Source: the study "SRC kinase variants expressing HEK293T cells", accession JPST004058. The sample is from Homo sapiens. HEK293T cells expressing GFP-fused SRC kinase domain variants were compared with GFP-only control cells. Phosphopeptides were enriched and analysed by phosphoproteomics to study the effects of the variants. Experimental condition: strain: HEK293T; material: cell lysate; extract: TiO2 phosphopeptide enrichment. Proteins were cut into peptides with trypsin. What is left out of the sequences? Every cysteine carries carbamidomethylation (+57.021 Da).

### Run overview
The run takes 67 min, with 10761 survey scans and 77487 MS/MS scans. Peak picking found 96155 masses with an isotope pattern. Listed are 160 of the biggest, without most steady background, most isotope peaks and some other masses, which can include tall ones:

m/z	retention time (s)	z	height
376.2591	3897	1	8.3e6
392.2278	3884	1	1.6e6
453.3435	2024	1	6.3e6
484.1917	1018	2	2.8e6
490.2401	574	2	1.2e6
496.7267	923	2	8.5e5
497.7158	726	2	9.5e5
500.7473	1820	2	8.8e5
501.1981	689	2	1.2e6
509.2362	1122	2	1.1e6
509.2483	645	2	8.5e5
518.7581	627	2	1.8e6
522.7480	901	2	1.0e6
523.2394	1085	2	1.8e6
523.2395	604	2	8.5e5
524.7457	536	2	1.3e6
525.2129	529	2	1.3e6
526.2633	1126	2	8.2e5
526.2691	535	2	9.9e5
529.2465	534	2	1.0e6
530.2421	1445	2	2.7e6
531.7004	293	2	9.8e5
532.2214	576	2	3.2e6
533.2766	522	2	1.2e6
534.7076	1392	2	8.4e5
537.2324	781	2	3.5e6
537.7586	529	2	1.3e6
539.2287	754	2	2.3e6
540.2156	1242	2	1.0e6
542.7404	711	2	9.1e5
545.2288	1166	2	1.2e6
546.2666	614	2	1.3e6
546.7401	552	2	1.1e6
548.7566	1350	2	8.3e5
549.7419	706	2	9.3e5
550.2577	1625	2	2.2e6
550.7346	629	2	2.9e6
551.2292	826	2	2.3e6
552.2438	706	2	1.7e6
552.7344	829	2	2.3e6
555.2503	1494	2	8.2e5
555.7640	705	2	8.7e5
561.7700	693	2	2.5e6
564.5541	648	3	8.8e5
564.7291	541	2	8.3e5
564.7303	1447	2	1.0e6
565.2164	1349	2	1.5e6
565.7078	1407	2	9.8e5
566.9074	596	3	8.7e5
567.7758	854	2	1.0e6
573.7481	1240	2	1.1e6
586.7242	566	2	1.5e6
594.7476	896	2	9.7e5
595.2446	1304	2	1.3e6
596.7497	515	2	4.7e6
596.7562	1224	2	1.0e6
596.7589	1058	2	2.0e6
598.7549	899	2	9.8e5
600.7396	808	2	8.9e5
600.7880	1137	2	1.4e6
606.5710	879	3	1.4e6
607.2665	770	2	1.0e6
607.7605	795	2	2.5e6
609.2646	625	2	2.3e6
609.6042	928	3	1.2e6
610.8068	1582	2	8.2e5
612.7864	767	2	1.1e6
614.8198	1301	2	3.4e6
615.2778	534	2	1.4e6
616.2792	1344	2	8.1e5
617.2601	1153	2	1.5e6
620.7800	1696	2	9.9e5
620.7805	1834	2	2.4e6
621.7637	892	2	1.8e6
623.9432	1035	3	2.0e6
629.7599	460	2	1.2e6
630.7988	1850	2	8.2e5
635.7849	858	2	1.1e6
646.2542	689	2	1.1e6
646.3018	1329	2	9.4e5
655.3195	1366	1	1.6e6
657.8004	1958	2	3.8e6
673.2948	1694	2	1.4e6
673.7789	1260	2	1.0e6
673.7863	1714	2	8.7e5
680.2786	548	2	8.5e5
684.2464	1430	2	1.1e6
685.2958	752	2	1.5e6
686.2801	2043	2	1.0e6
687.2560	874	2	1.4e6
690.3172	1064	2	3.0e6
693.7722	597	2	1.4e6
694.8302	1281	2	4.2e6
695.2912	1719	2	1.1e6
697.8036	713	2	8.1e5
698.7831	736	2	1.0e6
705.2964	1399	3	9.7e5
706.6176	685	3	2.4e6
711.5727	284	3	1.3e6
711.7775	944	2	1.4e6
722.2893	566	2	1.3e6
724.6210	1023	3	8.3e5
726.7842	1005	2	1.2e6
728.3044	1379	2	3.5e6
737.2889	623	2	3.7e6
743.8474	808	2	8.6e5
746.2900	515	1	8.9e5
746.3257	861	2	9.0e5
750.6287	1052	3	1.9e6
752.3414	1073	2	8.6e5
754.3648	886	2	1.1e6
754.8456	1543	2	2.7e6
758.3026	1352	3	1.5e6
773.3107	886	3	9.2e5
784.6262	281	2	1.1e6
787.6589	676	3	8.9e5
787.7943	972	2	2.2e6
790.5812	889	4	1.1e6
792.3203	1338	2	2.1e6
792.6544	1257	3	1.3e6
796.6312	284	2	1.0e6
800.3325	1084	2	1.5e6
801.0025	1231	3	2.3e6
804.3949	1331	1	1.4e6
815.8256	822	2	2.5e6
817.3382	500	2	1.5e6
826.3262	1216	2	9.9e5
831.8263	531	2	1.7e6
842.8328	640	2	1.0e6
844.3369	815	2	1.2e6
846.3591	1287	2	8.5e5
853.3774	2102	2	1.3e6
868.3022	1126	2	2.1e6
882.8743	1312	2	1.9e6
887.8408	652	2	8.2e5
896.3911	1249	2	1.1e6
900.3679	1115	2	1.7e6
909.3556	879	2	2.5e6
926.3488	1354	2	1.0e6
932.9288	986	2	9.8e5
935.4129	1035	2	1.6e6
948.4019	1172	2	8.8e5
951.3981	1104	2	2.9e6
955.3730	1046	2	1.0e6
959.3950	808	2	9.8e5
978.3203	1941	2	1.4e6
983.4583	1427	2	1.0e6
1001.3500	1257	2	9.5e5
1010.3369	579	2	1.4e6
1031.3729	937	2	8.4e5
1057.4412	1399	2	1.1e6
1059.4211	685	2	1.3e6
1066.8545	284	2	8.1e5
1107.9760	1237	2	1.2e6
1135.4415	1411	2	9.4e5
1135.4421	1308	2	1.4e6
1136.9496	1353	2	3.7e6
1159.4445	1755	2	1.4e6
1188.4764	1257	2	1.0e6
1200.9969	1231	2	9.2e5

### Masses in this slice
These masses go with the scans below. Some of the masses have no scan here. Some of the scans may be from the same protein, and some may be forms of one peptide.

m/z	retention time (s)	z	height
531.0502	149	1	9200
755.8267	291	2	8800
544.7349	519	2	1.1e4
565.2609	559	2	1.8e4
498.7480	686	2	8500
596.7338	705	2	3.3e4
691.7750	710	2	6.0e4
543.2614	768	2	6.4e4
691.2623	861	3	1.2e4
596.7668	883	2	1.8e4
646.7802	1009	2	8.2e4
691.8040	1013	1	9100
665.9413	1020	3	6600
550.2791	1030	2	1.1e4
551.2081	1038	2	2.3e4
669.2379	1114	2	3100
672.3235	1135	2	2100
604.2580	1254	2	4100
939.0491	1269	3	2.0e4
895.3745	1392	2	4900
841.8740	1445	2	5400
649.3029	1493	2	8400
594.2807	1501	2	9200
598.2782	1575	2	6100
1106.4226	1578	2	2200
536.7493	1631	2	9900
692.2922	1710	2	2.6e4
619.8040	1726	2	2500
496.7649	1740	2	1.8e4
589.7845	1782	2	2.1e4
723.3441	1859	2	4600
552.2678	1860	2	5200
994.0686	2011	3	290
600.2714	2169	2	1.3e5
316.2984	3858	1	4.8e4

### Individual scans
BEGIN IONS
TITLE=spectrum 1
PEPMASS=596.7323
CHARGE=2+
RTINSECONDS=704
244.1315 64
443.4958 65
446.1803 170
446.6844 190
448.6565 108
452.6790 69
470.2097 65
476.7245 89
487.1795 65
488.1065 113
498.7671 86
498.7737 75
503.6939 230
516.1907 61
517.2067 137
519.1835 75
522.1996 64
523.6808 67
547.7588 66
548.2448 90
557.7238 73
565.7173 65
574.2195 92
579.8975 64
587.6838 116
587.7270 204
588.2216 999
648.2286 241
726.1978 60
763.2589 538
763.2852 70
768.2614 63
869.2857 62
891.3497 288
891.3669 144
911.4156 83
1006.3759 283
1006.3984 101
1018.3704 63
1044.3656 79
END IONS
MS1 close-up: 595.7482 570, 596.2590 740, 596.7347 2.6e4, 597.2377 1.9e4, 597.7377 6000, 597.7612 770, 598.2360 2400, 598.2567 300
Assignments: 519.18 = y3 +Y[+79.9663]EK | 648.23 = y4 +E | 763.26 = y5 +D | 891.35 = y6 +K | 446.18 = y6²⁺ | 1006.38 = y7 +D | 503.69 = y7²⁺ | 523.68 = b7²⁺ | 587.73 = parent-H2O²⁺ | 588.22 = parent-NH3²⁺ | 244.13 = int DK | 488.11 = int DEY[+79.9663] | 446.68 = y6²⁺ M+1
Candidates: {"WDKDEY[+79.9663]EK": "99%"}
Protein: Zinc finger matrin-type protein 2 (ZMAT2, Q96NC0)

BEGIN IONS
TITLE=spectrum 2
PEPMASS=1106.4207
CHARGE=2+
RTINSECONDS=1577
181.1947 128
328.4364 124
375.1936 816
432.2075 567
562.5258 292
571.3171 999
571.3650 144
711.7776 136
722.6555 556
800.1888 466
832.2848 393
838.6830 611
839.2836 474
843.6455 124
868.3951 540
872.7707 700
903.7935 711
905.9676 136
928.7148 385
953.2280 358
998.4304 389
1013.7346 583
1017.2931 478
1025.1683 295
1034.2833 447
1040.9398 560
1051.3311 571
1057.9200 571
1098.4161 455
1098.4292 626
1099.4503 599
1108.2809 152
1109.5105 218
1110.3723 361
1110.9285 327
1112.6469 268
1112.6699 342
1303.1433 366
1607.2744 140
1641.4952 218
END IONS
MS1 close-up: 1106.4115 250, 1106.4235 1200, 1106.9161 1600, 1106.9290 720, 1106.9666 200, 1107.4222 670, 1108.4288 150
Assignments: 375.19 = y3 +EAR | 571.32 = y5 +PV | 1641.50 = b12
Candidates: {"FYDANY[+79.9663]DGKEY[+79.9663]DPVEAR": "35%", "FY[+79.9663]DANY[+79.9663]DGKEYDPVEAR": "15%", "FY[+79.9663]DANYDGKEY[+79.9663]DPVEAR": "10%"}
The site of the modification is ambiguous.
Protein: Microtubule-associated protein RP/EB family member 2 (MAPRE2, Q15555), if the peptide is right

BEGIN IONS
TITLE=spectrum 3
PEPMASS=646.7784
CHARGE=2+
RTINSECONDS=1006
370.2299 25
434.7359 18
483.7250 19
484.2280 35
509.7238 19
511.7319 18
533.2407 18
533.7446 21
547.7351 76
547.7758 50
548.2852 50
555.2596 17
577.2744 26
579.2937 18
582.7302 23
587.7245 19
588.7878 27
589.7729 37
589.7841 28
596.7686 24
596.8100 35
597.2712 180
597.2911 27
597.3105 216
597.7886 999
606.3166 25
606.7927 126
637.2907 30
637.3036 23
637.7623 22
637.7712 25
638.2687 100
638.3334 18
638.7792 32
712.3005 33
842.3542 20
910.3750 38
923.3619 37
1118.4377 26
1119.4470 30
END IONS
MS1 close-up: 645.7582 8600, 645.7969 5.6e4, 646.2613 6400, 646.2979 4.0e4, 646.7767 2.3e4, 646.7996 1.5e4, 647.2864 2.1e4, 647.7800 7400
Assignments: 712.30 = y6 | 582.73 = y9²⁺ +RS[+79.9663]E | 638.27 = b5 | 1118.44 = b9 | 910.38 = y8-H3PO4 | 533.74 = y9-H3PO4²⁺ | 597.79 = parent-H3PO4²⁺ | 637.77 = parent-H2O²⁺ | 1119.45 = b9 M+1
Candidates: {"KRS[+79.9663]EGFSMDR": "95%"}
Protein: Hepatoma-derived growth factor-related protein 2 (HDGFL2, Q7Z4V5)

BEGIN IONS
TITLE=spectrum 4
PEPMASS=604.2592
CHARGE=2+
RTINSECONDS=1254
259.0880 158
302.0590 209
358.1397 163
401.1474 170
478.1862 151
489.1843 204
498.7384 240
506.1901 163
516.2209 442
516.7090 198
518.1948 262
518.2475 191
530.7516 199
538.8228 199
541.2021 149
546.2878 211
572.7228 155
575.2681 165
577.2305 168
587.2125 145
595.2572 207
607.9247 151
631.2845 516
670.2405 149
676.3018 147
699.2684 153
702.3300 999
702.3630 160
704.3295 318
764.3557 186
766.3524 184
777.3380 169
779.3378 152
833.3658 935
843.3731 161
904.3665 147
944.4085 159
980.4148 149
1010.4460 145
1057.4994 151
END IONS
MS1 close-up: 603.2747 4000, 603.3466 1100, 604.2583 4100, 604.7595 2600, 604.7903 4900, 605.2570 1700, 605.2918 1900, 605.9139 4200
Assignments: 518.19 = y3 +Y[+79.9663]QK | 631.28 = y4 +L | 702.33 = y5 +A | 833.37 = y6 +M | 506.19 = b5 | 577.23 = b6 +A | 944.41 = y7-H2O | 516.22 = y8-H2O²⁺ | 516.71 = y8-NH3²⁺ | 595.26 = parent-H2O²⁺
Candidates: {"ASSEMALY[+79.9663]QK": "90%"}
Protein: Mitochondrial inner membrane protein OXA1L (OXA1L, Q15070)

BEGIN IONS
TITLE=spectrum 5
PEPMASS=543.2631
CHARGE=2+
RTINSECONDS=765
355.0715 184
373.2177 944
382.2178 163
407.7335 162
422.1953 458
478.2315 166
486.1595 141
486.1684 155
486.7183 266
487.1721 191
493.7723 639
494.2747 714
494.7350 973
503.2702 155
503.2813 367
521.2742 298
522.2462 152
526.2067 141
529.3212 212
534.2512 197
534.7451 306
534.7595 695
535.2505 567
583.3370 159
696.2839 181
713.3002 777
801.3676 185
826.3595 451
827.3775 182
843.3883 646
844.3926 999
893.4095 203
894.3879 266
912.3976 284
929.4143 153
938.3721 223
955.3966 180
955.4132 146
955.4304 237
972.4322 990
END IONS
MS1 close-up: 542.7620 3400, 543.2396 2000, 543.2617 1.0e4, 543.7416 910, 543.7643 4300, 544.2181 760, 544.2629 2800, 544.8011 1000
Assignments: 373.22 = y3 +PTR | 529.32 = y4 +R | 843.39 = y6 +Y[+79.9663]A | 422.20 = y6²⁺ | 972.43 = y7 +E | 486.72 = y7²⁺ | 486.16 = b3 +IEY[+79.9663] | 713.30 = b5 +AR | 583.34 = y5-NH3 | 826.36 = y6-NH3 | 955.40 = y7-NH3 | 696.28 = b5-NH3 | 894.39 = b7-NH3 | 494.27 = parent-H3PO4²⁺ | 534.25 = parent-H2O²⁺ | 534.75 = parent-NH3²⁺
Candidates: {"IEY[+79.9663]ARPTR": "99%"}
Protein: Heterogeneous nuclear ribonucleoprotein L-like (HNRNPLL, Q8WVV9)

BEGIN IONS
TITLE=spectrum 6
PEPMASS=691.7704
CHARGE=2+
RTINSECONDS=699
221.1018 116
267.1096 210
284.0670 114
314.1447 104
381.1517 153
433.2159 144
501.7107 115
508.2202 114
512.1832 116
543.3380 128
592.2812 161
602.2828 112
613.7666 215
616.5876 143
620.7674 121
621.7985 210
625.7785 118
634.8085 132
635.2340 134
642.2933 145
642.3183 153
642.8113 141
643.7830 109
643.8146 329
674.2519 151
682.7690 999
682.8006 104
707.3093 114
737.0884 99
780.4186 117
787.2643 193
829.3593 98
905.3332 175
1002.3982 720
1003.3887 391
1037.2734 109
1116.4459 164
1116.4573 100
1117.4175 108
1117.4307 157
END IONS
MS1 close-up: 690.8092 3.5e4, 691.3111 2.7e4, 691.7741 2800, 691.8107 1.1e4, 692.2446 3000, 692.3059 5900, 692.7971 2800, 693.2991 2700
Assignments: 905.33 = y6 | 1002.40 = y7 +P | 1116.45 = y8 +N | 267.11 = b2 +EH | 381.15 = b3 +N | 707.31 = b6 +PTQ | 787.26 = y5-NH3 | 682.77 = parent-H2O²⁺
Candidates: {"EHNPTQY[+79.9663]EER": "90%"}
Protein: Integrin-linked kinase-associated serine/threonine phosphatase 2C (ILKAP, Q9H0C8)

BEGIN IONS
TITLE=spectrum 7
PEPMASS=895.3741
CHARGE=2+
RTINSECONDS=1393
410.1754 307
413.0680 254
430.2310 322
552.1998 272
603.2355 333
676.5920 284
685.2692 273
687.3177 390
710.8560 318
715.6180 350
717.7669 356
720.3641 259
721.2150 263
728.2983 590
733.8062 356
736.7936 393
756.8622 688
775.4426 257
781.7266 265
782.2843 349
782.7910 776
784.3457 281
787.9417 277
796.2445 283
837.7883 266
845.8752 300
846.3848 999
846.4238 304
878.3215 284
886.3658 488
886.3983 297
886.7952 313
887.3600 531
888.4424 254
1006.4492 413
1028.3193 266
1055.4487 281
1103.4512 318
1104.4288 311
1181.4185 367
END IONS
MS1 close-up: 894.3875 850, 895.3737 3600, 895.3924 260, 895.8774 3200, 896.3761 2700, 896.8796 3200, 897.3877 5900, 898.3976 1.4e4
Assignments: 720.36 = y6 | 717.77 = y12²⁺ | 782.28 = y13²⁺ +E | 687.32 = b6 | 1181.42 = b10-H2O | 846.38 = parent-H3PO4²⁺ | 886.37 = parent-H2O²⁺
Candidates: {"LLEDSEES[+79.9663]SEETVSR": "30%", "LLEDSEESS[+79.9663]EETVSR": "25%", "LLEDSEESSEETVS[+79.9663]R": "15%", "LLEDSEESSEET[+79.9663]VSR": "10%"}
The site of the modification is ambiguous.
Protein: Pre-mRNA-splicing factor ATP-dependent RNA helicase DHX16 (DHX16, O60231), if the peptide is right

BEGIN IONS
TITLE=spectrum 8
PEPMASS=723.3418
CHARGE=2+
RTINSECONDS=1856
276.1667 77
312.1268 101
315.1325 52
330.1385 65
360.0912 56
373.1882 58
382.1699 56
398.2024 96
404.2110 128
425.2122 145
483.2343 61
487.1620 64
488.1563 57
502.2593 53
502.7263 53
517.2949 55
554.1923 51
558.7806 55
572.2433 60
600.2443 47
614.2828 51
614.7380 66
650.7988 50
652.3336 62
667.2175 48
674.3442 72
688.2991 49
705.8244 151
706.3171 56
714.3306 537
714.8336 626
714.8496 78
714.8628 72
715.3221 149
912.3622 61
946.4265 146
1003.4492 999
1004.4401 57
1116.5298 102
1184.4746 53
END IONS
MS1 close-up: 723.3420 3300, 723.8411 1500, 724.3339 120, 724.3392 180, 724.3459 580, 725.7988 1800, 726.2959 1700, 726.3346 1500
Assignments: 404.21 = y3 +QEK | 517.29 = y4 +L | 946.43 = y7 +SY[+79.9663]V | 1003.45 = y8 +G | 1116.53 = y9 +I | 330.14 = b3 +QNS | 650.80 = y11-NH3²⁺ | 312.13 = b3-H2O | 425.21 = b4-H2O | 912.36 = b8-NH3 | 674.34 = parent-H3PO4²⁺ | 714.33 = parent-H2O²⁺ | 714.83 = parent-NH3²⁺
Candidates: {"QNSIGSY[+79.9663]VLQEK": "85%"}
Protein: ZZ-type zinc finger-containing protein 3 (ZZZ3, Q8IYH5)

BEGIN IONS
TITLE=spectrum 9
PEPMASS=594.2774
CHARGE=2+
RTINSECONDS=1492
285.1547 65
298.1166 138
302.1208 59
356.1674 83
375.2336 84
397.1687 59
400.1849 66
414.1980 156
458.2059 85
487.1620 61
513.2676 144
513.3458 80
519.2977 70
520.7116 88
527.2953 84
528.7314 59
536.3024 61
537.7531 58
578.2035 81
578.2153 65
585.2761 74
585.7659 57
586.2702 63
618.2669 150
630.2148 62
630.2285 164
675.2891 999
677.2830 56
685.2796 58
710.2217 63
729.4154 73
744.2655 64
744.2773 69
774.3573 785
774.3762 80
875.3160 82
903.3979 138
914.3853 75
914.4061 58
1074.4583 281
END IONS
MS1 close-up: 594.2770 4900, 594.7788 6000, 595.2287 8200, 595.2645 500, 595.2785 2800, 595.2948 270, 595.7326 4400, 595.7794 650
Assignments: 375.23 = y3 +SIR | 618.27 = y4 +Y[+79.9663] | 675.29 = y5 +G | 774.36 = y6 +V | 903.40 = y7 +E | 1074.46 = y9 +GN | 285.15 = b3 +LGN | 414.20 = b4 +E | 513.27 = b5 +V | 528.73 = y9-H2O²⁺ | 397.17 = b4-NH3 | 585.28 = parent-H2O²⁺ | 585.77 = parent-NH3²⁺ | 400.18 = int GNEV | 487.16 = int VGY[+79.9663]S | 586.27 = parent-NH3²⁺ M+1
Candidates: {"LGNEVGY[+79.9663]SIR": "99%"}
Protein: Pre-mRNA-splicing factor ATP-dependent RNA helicase DHX16 (DHX16, O60231)

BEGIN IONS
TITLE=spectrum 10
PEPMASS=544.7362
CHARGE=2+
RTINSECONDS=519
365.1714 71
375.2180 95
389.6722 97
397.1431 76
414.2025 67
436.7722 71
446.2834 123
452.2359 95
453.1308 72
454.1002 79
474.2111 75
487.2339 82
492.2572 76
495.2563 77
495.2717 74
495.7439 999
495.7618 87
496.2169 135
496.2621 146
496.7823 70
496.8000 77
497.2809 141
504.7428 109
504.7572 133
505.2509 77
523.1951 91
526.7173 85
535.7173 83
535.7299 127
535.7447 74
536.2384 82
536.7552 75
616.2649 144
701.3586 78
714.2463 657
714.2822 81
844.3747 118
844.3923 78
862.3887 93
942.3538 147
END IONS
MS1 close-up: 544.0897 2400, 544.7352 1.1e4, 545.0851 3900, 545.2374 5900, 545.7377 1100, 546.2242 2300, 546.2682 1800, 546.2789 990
Assignments: 375.22 = y3 +LDK | 714.25 = b6 | 942.35 = b8 +LD | 452.24 = y8-H3PO4²⁺ | 414.20 = b4-H3PO4 | 616.26 = b6-H3PO4 | 844.37 = b8-H3PO4 | 495.74 = parent-H3PO4²⁺ | 535.73 = parent-H2O²⁺
Candidates: {"SRS[+79.9663]TSDLDK": "40%", "S[+79.9663]RSTSDLDK": "25%", "SRST[+79.9663]SDLDK": "20%", "SRSTS[+79.9663]DLDK": "15%"}
The site of the modification is ambiguous.
Protein: Centrosomal protein of 192 kDa (CEP192, Q8TEP8)

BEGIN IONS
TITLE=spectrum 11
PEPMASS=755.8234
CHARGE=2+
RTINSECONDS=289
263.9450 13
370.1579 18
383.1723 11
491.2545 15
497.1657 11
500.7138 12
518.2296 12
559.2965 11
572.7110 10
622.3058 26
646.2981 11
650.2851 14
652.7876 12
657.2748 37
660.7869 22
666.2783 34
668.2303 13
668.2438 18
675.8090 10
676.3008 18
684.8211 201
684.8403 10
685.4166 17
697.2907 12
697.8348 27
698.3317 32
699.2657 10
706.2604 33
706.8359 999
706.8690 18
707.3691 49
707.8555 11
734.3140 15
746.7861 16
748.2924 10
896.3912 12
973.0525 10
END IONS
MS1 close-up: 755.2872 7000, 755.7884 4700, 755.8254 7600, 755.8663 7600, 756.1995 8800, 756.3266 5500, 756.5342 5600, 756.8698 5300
Assignments: 668.24 = b5 | 491.25 = y10-H2O²⁺ | 706.84 = parent-H3PO4²⁺
Candidates: {"TS[+79.9663]NERPGSGQGQGR": "30%", "TSNERPGS[+79.9663]GQGQGR": "15%", "T[+79.9663]SNERPGSGQGQGR": "10%"}
The site of the modification is ambiguous.
Protein: Smad nuclear-interacting protein 1 (SNIP1, Q8TAD8), if the peptide is right

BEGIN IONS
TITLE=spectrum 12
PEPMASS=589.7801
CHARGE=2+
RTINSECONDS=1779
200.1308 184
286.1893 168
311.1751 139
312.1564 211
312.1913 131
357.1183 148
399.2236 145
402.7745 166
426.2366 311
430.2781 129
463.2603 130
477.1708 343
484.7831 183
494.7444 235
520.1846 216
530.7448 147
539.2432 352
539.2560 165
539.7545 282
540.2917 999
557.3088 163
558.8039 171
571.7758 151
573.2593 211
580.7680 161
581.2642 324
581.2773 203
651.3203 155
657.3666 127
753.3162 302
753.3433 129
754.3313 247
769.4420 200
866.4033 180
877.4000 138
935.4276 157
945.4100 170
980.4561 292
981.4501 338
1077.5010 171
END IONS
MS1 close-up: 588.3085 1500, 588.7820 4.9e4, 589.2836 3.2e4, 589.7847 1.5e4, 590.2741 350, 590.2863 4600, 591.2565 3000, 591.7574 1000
Assignments: 477.17 = y3 +Y[+79.9663]SK | 753.32 = y5 +YI | 866.40 = y6 +L | 980.46 = y7 +N | 1077.50 = y8 +P | 539.26 = y8²⁺ | 426.24 = b4 | 945.41 = b7 +YIY[+79.9663] | 530.74 = y8-NH3²⁺ | 580.77 = parent-H2O²⁺ | 581.26 = parent-NH3²⁺ | 520.18 = int YIY[+79.9663]
Candidates: {"TPNLYIY[+79.9663]SK": "90%", "TPNLY[+79.9663]IYSK": "5%"}
The site of the modification is ambiguous.
Protein: ZZ-type zinc finger-containing protein 3 (ZZZ3, Q8IYH5)

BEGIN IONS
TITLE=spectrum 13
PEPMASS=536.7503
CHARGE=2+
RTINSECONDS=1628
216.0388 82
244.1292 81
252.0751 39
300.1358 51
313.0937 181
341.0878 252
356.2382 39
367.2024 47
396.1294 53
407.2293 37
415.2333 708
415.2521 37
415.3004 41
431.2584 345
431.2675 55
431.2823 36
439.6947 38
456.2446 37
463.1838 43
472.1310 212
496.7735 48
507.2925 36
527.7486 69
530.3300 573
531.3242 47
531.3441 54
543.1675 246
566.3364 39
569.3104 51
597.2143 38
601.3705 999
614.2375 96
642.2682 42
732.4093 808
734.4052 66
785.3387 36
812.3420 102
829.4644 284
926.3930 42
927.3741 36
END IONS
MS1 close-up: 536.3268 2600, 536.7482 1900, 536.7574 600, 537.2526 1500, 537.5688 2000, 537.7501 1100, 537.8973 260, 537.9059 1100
Assignments: 431.26 = y4 | 530.33 = y5 +V | 601.37 = y6 +A | 732.41 = y7 +M | 829.46 = y8 +P | 415.23 = y8²⁺ | 341.09 = b2 +Y[+79.9663]P | 472.13 = b3 +M | 543.17 = b4 +A | 812.34 = b7 +VGL | 926.39 = b8 +N | 244.13 = y2-NH3 | 216.04 = a1 | 313.09 = a2 | 527.75 = parent-H2O²⁺ | 300.14 = int PMA | 569.31 = int PMAVGL
Candidates: {"Y[+79.9663]PMAVGLNK": "99%"}
Protein: Large ribosomal subunit protein eL36 (RPL36, Q9Y3U8)

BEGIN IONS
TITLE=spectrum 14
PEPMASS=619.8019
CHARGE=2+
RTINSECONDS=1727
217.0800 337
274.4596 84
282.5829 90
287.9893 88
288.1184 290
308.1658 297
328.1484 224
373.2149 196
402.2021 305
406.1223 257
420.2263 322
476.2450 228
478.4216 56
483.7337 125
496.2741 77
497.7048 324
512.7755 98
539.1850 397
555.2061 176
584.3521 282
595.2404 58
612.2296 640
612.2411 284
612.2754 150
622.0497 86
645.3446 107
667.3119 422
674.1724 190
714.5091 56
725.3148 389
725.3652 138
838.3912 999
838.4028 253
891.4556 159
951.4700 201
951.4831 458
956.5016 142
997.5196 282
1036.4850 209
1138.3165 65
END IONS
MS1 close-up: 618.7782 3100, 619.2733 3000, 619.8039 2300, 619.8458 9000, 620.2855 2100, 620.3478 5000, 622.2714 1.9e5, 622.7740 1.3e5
Assignments: 555.21 = y3 +HY[+79.9663]R | 612.23 = y4 +G | 725.31 = y5 +L | 838.40 = y6 +L | 951.48 = y7 +I | 476.25 = y7²⁺ | 217.08 = b2 +TD | 288.12 = b3 +A | 496.27 = b5-H2O
Candidates: {"TDAILLGHY[+79.9663]R": "99%"}
Protein: F-box only protein 9 (FBXO9, Q9UK97)

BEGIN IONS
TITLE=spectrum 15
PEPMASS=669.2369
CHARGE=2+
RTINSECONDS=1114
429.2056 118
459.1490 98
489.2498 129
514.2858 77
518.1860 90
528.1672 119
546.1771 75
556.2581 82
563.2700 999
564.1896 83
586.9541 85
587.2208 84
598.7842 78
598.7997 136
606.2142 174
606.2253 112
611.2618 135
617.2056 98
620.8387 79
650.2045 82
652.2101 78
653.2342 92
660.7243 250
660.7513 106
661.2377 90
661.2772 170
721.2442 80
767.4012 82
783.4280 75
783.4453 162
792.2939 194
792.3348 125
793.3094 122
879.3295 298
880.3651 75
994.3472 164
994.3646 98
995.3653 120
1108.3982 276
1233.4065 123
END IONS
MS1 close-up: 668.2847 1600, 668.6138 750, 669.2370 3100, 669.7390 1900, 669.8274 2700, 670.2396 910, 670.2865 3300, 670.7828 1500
Assignments: 606.21 = y4 | 792.29 = y5 +W | 879.33 = y6 +S | 994.35 = y7 +D | 1108.40 = y8 +N | 459.15 = b4 | 546.18 = b5 +S | 528.17 = b5-H2O | 518.19 = a5 | 660.72 = parent-NH3²⁺
Candidates: {"NDNDSWDY[+79.9663]TK": "98%"}
Protein: Heterogeneous nuclear ribonucleoprotein L-like (HNRNPLL, Q8WVV9)

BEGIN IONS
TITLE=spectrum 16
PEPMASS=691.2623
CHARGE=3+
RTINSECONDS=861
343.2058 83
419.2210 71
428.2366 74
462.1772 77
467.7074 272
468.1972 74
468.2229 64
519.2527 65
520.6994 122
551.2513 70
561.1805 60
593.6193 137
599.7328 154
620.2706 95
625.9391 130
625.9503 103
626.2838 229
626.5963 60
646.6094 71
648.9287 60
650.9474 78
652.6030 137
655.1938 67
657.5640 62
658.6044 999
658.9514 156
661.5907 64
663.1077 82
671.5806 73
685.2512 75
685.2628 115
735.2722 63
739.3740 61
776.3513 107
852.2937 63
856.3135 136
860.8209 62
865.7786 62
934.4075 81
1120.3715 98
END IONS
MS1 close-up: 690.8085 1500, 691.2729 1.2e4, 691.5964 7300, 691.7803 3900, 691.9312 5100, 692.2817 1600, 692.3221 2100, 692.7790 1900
Assignments: 343.21 = y3 +PAR | 934.41 = y8 | 467.71 = y8²⁺ | 599.73 = y10²⁺ +PS[+79.9663] | 852.29 = y15²⁺ | 739.37 = y7-H3PO4 | 860.82 = y16-H3PO4²⁺ | 776.35 = b8-H3PO4 | 856.31 = b8-H2O | 1120.37 = b10-H2O | 520.70 = b10-H3PO4²⁺ | 561.18 = b10-NH3²⁺ | 658.60 = parent-H3PO4³⁺ | 685.26 = parent-H2O³⁺
Candidates: {"RPDHSGGS[+79.9663]PS[+79.9663]PPTS[+79.9663]EPAR": "40%", "RPDHS[+79.9663]GGSPS[+79.9663]PPTS[+79.9663]EPAR": "20%", "RPDHSGGS[+79.9663]PS[+79.9663]PPT[+79.9663]SEPAR": "15%", "RPDHS[+79.9663]GGSPS[+79.9663]PPT[+79.9663]SEPAR": "5%"}
The site of the modification is ambiguous.
Protein: Smad nuclear-interacting protein 1 (SNIP1, Q8TAD8)

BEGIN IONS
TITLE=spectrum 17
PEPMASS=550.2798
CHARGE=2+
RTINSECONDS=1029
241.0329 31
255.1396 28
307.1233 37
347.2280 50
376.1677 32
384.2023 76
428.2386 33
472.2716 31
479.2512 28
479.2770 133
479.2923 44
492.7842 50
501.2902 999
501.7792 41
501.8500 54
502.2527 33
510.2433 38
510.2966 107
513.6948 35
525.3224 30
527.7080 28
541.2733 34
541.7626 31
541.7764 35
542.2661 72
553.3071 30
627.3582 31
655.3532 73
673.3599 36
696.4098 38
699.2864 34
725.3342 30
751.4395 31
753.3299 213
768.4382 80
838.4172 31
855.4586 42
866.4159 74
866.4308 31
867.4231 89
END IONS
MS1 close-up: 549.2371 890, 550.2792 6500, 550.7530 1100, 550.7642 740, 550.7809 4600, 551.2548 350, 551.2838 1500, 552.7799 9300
Assignments: 347.23 = y3 +ISK | 753.33 = b7 | 866.42 = b8 +I | 384.20 = b4-H3PO4 | 542.27 = b6-H3PO4 | 655.35 = b7-H3PO4 | 768.44 = b8-H3PO4 | 855.46 = b9-H3PO4 | 428.24 = b9-H3PO4²⁺ | 725.33 = a7 | 838.42 = a8 | 501.29 = parent-H3PO4²⁺ | 541.27 = parent-H2O²⁺ | 541.76 = parent-NH3²⁺ | 541.78 = parent-H2O²⁺ M+1
Candidates: {"RGTS[+79.9663]TGIISK": "70%", "RGT[+79.9663]STGIISK": "15%", "RGTST[+79.9663]GIISK": "10%"}
The site of the modification is ambiguous.
Protein: Serine/threonine-protein kinase MARK1 (MARK1, Q9P0L2)

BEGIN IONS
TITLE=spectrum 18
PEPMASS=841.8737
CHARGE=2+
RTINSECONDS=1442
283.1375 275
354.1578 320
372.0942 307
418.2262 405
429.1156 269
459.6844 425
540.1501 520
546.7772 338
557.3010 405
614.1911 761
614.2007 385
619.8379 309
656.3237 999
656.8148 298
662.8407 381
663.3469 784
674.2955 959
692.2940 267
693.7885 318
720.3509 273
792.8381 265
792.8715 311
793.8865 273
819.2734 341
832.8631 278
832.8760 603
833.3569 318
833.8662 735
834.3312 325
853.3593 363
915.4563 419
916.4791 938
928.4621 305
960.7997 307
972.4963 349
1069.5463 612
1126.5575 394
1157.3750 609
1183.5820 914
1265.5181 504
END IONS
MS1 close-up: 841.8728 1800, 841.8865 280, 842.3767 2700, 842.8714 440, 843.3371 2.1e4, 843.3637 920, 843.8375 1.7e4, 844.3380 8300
Assignments: 557.30 = y6 | 915.46 = y10 | 972.50 = y11 +G | 1069.55 = y12 +P | 1126.56 = y13 +G | 1183.58 = y14 +G | 656.32 = y16²⁺ +GA | 720.35 = y17²⁺ +Q | 372.09 = b2 +Y[+79.9663]Q | 429.12 = b3 +G | 614.20 = b6 +AGG | 540.15 = b5-NH3 | 792.87 = parent-H3PO4²⁺ | 832.86 = parent-H2O²⁺ | 833.36 = parent-NH3²⁺ | 283.14 = int QGP
Candidates: {"Y[+79.9663]QGAGGPGPGGFGAQGPK": "99%"}
Protein: Heat shock 70 kDa protein 1A (HSPA1A, P0DMV8)

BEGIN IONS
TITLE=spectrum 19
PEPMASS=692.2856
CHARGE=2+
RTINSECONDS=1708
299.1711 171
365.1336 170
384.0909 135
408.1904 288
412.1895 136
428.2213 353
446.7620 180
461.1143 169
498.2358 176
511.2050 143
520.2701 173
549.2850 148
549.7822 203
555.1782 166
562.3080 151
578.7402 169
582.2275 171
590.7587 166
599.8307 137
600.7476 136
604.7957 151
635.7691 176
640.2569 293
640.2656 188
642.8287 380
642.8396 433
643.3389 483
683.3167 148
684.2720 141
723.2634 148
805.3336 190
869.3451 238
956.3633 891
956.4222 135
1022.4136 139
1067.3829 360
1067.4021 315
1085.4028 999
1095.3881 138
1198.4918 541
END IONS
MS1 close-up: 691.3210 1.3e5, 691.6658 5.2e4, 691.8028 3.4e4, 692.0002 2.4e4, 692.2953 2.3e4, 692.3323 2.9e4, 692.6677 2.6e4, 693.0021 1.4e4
Assignments: 408.19 = y3 +NM[+15.9949]K | 956.36 = y7 | 1085.40 = y8 +E | 1198.49 = y9 +L | 299.17 = b3 +NAL | 428.22 = b4 +E | 805.33 = y6-CH4SO | 1067.38 = y8-H2O
Candidates: {"NALESY[+79.9663]AFNM[+15.9949]K": "90%"}
Protein: Heat shock 70 kDa protein 1A (HSPA1A, P0DMV8) (or a close relative)

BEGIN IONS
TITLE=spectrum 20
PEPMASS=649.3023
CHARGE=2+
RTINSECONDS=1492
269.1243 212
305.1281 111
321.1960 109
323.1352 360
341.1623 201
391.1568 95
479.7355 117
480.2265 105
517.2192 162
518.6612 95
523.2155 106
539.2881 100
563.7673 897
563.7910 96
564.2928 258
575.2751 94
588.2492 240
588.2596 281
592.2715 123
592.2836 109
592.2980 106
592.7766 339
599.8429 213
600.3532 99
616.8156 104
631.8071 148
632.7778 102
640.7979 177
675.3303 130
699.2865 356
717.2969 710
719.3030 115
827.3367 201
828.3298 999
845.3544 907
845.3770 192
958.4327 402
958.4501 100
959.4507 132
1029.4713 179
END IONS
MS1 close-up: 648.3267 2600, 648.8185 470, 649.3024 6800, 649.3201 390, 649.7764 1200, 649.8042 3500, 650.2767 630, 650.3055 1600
Assignments: 517.22 = y3 +Y[+79.9663]VR | 588.25 = y4 +A | 717.30 = y5 +E | 845.35 = y6 +Q | 958.43 = y7 +L | 1029.47 = y8 +A | 563.77 = y9²⁺ +P | 592.28 = y10²⁺ +G | 269.12 = b3 +NGP | 699.29 = y5-H2O | 827.34 = y6-H2O | 828.33 = y6-NH3 | 323.14 = b4-NH3 | 640.80 = parent-NH3²⁺
Candidates: {"NGPALQEAY[+79.9663]VR": "99%"}
Protein: Drebrin-like protein (DBNL, Q9UJU6)

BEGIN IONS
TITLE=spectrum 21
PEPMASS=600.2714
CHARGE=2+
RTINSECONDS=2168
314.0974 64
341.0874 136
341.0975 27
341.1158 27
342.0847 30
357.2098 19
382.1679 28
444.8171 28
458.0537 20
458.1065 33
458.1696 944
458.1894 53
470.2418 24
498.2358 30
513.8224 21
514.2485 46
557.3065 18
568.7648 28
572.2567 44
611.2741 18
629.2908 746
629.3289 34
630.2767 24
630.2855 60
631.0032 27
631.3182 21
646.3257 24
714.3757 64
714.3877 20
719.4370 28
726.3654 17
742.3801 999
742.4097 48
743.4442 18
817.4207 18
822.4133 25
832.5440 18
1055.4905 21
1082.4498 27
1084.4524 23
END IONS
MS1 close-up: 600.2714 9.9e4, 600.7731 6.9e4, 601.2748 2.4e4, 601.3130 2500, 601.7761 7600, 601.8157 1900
Assignments: 458.17 = y3 +PY[+79.9663]V | 629.29 = b5 | 742.38 = b6 +I | 1082.45 = b8 +PY[+79.9663] | 611.27 = b5-H2O | 822.41 = b7-NH3 | 714.38 = a6 | 341.09 = int PY[+79.9663]
Candidates: {"RDIEDIPY[+79.9663]V": "90%"}
Protein: Transcription elongation factor A protein-like 4 (TCEAL4, Q96EI5)

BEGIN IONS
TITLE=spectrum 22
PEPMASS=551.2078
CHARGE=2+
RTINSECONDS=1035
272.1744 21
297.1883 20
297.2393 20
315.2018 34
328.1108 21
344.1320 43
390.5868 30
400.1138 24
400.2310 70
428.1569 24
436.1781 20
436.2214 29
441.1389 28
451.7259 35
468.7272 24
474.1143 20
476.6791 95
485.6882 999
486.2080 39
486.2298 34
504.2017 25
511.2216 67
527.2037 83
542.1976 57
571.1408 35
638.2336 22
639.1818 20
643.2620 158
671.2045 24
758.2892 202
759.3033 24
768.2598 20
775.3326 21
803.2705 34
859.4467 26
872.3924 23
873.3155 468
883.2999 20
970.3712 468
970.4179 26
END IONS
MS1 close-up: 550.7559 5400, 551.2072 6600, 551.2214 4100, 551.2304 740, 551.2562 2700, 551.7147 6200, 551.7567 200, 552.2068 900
Assignments: 272.17 = y2 +PR | 400.23 = y4 +GA | 643.26 = y5 +Y[+79.9663] | 758.29 = y6 +D | 873.32 = y7 +D | 970.37 = y8 +P | 485.69 = y8²⁺ | 344.13 = b3 +MPD | 428.16 = y7-H2O²⁺ | 476.68 = y8-H2O²⁺
Candidates: {"MPDDY[+79.9663]GAPR": "99%"}
Protein: rRNA-processing protein FCF1 homolog (FCF1, Q9Y324)

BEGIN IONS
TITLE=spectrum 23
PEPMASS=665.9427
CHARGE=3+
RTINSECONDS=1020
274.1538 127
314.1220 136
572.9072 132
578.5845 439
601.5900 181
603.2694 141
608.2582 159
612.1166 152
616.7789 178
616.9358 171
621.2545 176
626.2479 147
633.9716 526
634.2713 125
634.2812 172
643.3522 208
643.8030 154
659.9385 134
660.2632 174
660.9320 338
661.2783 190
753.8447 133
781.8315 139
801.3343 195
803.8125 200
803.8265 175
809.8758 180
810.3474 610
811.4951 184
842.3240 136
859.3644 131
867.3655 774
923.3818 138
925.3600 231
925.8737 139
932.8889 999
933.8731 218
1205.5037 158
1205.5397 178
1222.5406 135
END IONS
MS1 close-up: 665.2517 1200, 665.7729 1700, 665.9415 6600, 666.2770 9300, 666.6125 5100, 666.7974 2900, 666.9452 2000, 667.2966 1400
Assignments: 1205.50 = y9 | 603.27 = y9²⁺ | 781.83 = y12²⁺ +GHY | 810.35 = y13²⁺ +G | 867.37 = y14²⁺ +N | 578.58 = y14³⁺ | 932.89 = y15²⁺ +M | 925.36 = b15²⁺ | 801.33 = y13-H2O²⁺ | 659.94 = parent-H2O³⁺ | 660.26 = parent-NH3³⁺
Candidates: {"MMNGGHYTY[+79.9663]SENRVEK": "85%", "MMNGGHY[+79.9663]TYSENRVEK": "5%"}
The site of the modification is ambiguous.
Protein: Parkinson disease protein 7 (PARK7, Q99497)

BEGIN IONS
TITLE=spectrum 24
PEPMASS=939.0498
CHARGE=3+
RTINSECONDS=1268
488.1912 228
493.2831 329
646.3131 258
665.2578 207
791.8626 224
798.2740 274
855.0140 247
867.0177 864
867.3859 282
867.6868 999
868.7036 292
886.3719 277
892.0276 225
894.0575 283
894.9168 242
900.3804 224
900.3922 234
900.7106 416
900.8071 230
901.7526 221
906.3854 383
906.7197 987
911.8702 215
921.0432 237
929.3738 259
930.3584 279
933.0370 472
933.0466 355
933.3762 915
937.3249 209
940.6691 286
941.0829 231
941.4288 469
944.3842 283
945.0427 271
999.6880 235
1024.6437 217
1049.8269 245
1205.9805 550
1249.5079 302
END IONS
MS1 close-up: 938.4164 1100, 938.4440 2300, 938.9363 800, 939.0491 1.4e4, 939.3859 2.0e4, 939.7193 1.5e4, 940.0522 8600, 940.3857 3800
Assignments: 1205.98 = y21²⁺ | 1249.51 = y22²⁺ +S | 867.02 = y23³⁺ +T | 488.19 = b5-H2O | 906.39 = parent-H3PO4³⁺ | 933.05 = parent-H2O³⁺ | 933.38 = parent-NH3³⁺ | 906.72 = parent-H3PO4³⁺ M+1
Candidates: {"SETSTSDNTETYQENTSSS[+79.9663]GHPTFK": "10%", "SETSTSDNTETY[+79.9663]QENTSSSGHPTFK": "10%", "SETSTSDNTETYQENTSS[+79.9663]SGHPTFK": "10%", "SETSTSDNTETYQENTS[+79.9663]SSGHPTFK": "10%"}
The site of the modification is ambiguous.
Protein: E3 ubiquitin-protein ligase RNF138 (RNF138, Q8WVD3), if the peptide is right

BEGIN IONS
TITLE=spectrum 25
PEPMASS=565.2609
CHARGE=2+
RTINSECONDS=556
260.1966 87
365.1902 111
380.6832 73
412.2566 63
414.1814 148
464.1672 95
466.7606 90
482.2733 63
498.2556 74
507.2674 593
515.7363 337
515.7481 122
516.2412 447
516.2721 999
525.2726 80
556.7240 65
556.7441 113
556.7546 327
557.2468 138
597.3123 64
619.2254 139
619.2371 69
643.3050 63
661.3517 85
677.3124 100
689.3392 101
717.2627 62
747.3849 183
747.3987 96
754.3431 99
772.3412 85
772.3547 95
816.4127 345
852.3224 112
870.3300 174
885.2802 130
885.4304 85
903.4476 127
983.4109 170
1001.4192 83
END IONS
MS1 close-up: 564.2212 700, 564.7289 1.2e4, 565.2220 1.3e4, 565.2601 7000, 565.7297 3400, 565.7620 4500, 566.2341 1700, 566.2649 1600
Assignments: 260.20 = y2 +IK | 747.38 = y6 | 1001.42 = y8 +SS[+79.9663] | 870.33 = b7 | 983.41 = b8 +I | 365.19 = y6-H2O²⁺ | 816.41 = y7-H3PO4 | 903.45 = y8-H3PO4 | 643.31 = b6-H3PO4 | 772.34 = b7-H3PO4 | 852.32 = b7-H2O | 885.43 = b8-H3PO4 | 516.27 = parent-H3PO4²⁺ | 556.74 = parent-NH3²⁺ | 557.25 = parent-NH3²⁺ M+1
Candidates: {"KSS[+79.9663]TQEEIK": "75%", "KS[+79.9663]STQEEIK": "15%", "KSST[+79.9663]QEEIK": "5%"}
The site of the modification is ambiguous.
Protein: Cofilin-2 (CFL2, Q9Y281)

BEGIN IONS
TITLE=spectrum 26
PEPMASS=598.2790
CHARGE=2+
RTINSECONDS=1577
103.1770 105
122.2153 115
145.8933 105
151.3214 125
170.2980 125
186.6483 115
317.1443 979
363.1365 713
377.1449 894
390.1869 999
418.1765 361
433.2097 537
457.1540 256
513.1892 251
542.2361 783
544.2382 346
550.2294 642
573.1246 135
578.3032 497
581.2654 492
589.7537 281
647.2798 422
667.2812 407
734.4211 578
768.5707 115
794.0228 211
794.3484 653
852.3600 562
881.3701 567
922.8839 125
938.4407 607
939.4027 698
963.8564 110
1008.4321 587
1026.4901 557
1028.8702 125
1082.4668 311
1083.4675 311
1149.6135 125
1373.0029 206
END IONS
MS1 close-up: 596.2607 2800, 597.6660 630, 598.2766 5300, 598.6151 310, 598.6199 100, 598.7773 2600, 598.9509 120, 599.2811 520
Assignments: 647.28 = y5 | 794.35 = y6 +F | 881.37 = y7 +S | 1082.47 = y10 +GSG | 589.75 = parent-NH3²⁺ | 1083.47 = y10 M+1
Candidates: {"IGSGSFGTVY[+79.9663]K": "90%"}
Protein: RAF proto-oncogene serine/threonine-protein kinase (RAF1, P04049) (or a close relative)

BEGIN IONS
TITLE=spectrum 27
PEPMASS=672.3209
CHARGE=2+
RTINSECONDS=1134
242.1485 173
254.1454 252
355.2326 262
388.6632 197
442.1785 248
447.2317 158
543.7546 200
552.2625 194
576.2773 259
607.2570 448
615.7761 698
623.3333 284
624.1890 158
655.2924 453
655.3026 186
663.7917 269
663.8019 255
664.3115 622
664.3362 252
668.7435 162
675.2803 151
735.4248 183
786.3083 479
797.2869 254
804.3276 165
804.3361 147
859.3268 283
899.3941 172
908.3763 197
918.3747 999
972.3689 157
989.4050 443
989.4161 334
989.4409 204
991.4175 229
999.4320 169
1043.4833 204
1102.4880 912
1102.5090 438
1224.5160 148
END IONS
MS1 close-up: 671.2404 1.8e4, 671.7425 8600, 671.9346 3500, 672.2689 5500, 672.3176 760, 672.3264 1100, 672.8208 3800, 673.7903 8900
Assignments: 675.28 = y4 | 804.33 = y5 +E | 918.37 = y6 +N | 989.41 = y7 +A | 1102.49 = y8 +L | 615.78 = y9²⁺ +Q | 242.15 = b2 +IQ | 355.23 = b3 +L | 786.31 = y5-H2O | 972.37 = y7-NH3 | 623.33 = parent-H3PO4²⁺ | 663.80 = parent-NH3²⁺
Candidates: {"IQLANEEY[+79.9663]KR": "99%"}
Protein: Vacuolar ATPase assembly protein VMA12 (VMA12, Q8N511)

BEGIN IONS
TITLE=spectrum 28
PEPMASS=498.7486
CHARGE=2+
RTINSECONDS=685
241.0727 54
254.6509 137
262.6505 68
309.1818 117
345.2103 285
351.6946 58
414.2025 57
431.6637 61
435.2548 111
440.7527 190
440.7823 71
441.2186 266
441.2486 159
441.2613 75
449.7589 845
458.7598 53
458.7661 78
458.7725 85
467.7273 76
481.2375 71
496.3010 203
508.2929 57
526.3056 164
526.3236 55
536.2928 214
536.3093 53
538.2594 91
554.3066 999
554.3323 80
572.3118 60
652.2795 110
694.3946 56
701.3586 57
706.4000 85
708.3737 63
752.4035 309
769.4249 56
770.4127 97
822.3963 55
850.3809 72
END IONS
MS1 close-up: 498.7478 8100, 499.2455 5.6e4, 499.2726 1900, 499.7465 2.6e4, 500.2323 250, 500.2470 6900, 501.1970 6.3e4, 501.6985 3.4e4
Assignments: 345.21 = y3 +PTK | 652.28 = b5 | 850.38 = b7 +PT | 441.22 = b4-H3PO4 | 554.31 = b5-H3PO4 | 752.40 = b7-H3PO4 | 449.76 = parent-H3PO4²⁺
Candidates: {"RNS[+79.9663]TIPTK": "65%", "RNST[+79.9663]IPTK": "25%"}
The site of the modification is ambiguous.
Protein: Heat shock 70 kDa protein 1A (HSPA1A, P0DMV8) (or a close relative)

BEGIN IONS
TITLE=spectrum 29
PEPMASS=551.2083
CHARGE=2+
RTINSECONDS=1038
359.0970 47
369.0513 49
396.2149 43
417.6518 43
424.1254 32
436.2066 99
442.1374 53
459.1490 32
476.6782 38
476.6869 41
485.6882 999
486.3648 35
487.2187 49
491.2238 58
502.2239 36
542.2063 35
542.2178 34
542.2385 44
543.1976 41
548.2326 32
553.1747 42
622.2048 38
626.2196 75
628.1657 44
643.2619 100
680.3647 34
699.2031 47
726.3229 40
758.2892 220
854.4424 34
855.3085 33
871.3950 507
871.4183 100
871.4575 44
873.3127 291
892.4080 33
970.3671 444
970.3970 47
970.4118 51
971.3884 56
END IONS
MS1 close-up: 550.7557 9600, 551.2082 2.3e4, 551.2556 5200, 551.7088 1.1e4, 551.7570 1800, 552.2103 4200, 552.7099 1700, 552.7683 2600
The same precursor as scan 22 and at about the same time. The peaks in common include that scan's y5, y6, y7, y8 and y8²⁺.
Assignments: 643.26 = y5 | 758.29 = y6 +D | 873.31 = y7 +D | 970.37 = y8 +P | 485.69 = y8²⁺ | 855.31 = y7-H2O | 476.68 = y8-H2O²⁺ | 502.22 = parent-H3PO4²⁺ | 542.21 = parent-H2O²⁺ | 628.17 = int PDDY[+79.9663]G | 699.20 = int PDDY[+79.9663]GA
Candidates: {"MPDDY[+79.9663]GAPR": "99%"}
Protein: rRNA-processing protein FCF1 homolog (FCF1, Q9Y324)

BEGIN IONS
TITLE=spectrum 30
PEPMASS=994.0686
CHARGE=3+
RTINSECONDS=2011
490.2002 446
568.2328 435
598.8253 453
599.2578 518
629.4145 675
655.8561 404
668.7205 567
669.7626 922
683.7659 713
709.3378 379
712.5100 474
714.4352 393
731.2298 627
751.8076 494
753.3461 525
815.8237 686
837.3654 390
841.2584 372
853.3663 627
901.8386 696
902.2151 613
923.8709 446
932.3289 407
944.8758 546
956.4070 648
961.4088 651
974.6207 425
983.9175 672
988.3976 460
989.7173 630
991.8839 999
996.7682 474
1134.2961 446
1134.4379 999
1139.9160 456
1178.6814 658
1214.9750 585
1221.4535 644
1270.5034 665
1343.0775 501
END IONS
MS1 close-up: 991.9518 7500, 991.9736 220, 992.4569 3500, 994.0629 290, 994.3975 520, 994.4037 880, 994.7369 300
Assignments: none made
Candidates: no reliable match

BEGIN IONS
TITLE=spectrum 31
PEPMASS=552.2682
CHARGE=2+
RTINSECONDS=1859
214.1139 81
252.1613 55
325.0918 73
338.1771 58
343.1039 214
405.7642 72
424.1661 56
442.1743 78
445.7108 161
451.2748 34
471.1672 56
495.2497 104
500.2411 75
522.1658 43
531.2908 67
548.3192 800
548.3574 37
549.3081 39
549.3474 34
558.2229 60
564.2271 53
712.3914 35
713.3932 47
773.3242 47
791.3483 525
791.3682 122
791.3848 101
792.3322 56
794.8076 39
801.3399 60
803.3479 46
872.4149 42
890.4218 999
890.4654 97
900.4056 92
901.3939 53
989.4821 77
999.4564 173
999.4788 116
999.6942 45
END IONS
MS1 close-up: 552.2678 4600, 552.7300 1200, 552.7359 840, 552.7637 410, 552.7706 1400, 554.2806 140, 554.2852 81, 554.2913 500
Assignments: 338.18 = y2 +YR | 451.27 = y3 +L | 548.32 = y4 +P | 791.35 = y5 +Y[+79.9663] | 890.42 = y6 +V | 445.71 = y6²⁺ | 989.48 = y7 +V | 495.25 = y7²⁺ | 531.29 = y4-NH3 | 343.10 = int VY[+79.9663] | 442.17 = int VVY[+79.9663]
Candidates: {"NVVY[+79.9663]PLYR": "99%"}
Protein: Large ribosomal subunit protein uL23m (MRPL23, Q16540)

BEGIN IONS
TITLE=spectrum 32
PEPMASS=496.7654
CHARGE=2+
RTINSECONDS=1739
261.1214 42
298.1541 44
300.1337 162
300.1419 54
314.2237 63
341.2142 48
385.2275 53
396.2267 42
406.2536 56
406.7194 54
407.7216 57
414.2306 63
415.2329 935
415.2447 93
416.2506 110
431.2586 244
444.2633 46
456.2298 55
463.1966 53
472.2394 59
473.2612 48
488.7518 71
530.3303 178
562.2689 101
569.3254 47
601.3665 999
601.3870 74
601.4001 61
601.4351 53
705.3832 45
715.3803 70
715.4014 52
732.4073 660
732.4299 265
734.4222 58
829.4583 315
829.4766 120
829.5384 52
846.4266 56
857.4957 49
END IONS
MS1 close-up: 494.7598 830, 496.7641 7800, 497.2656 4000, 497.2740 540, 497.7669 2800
Compared with scan 13, this peptide measures about 79.97 Da lighter. Recurring here: that scan's y4, y5, y6, y7, y8 and y8²⁺. Shifted by that mass: scan 13's b2 to 261.12, b4 to 463.20, b8 to 846.43.
Assignments: 431.26 = y4 | 530.33 = y5 +V | 601.37 = y6 +A | 732.41 = y7 +M | 829.46 = y8 +P | 415.23 = y8²⁺ | 261.12 = b2 +YP | 463.20 = b4 +MA | 562.27 = b5 +V | 846.43 = b8 +GLN | 414.23 = y4-NH3 | 715.38 = y7-NH3 | 406.72 = y8-NH3²⁺ | 456.23 = int PMAVG
Candidates: {"YPMAVGLNK": "99%"}
Protein: Large ribosomal subunit protein eL36 (RPL36, Q9Y3U8)

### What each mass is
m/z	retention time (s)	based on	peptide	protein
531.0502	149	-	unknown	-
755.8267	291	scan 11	TS[+79.9663]NERPGSGQGQGR (only a guess)	SNIP1, if the peptide is right
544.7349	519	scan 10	SRS[+79.9663]TSDLDK (site uncertain)	CEP192
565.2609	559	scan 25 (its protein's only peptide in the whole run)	KSS[+79.9663]TQEEIK (site uncertain)	CFL2 (rests on one peptide)
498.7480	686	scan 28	RNS[+79.9663]TIPTK (site uncertain)	HSPA1A (or a close relative)
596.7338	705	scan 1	WDKDEY[+79.9663]EK	ZMAT2
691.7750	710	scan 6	EHNPTQY[+79.9663]EER	ILKAP
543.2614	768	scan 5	IEY[+79.9663]ARPTR	HNRNPLL
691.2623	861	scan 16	RPDHSGGS[+79.9663]PS[+79.9663]PPTS[+79.9663]EPAR (site uncertain)	SNIP1
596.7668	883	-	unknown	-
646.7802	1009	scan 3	KRS[+79.9663]EGFSMDR	HDGFL2
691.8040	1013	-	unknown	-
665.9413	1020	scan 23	MMNGGHYTY[+79.9663]SENRVEK (site uncertain)	PARK7
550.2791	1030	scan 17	RGTS[+79.9663]TGIISK (site uncertain)	MARK1
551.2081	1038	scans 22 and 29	MPDDY[+79.9663]GAPR	FCF1
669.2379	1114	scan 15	NDNDSWDY[+79.9663]TK	HNRNPLL
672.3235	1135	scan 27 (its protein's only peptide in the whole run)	IQLANEEY[+79.9663]KR	VMA12 (rests on one peptide)
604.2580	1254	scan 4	ASSEMALY[+79.9663]QK	OXA1L
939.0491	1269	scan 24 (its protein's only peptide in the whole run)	SETSTSDNTETYQENTSSS[+79.9663]GHPTFK (only a guess)	RNF138, if the peptide is right (rests on one peptide)
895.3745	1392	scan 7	LLEDSEES[+79.9663]SEETVSR (only a guess)	DHX16, if the peptide is right
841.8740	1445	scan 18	Y[+79.9663]QGAGGPGPGGFGAQGPK	HSPA1A
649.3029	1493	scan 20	NGPALQEAY[+79.9663]VR	DBNL
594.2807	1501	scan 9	LGNEVGY[+79.9663]SIR	DHX16
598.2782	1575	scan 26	IGSGSFGTVY[+79.9663]K	RAF1 (or a close relative)
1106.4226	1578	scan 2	FYDANY[+79.9663]DGKEY[+79.9663]DPVEAR (only a guess)	MAPRE2, if the peptide is right
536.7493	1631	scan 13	Y[+79.9663]PMAVGLNK	RPL36
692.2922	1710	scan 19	NALESY[+79.9663]AFNM[+15.9949]K	HSPA1A (or a close relative)
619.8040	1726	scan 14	TDAILLGHY[+79.9663]R	FBXO9
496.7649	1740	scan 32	YPMAVGLNK	RPL36
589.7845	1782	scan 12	TPNLYIY[+79.9663]SK (site uncertain)	ZZZ3
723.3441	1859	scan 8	QNSIGSY[+79.9663]VLQEK	ZZZ3
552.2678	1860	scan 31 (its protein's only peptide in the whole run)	NVVY[+79.9663]PLYR	MRPL23 (rests on one peptide)
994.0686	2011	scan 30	unknown	-
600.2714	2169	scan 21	RDIEDIPY[+79.9663]V	TCEAL4
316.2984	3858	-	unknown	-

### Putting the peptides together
- Scans 5 and 15: 2 peptides of Heterogeneous nuclear ribonucleoprotein L-like (HNRNPLL, Q8WVV9). These scans cover residues 239-246 and 252-261 of its 542 residues.
- Scans 8 and 12: 2 peptides of ZZ-type zinc finger-containing protein 3 (ZZZ3, Q8IYH5). These scans cover residues 226-237 and 717-725 of its 903 residues.
- Scans 18, 19 and 28: 3 peptides of Heat shock 70 kDa protein 1A (HSPA1A, P0DMV8). These scans cover residues 416-423, 540-550 and 611-628 of its 641 residues. 2 of the peptides could also come from a close relative.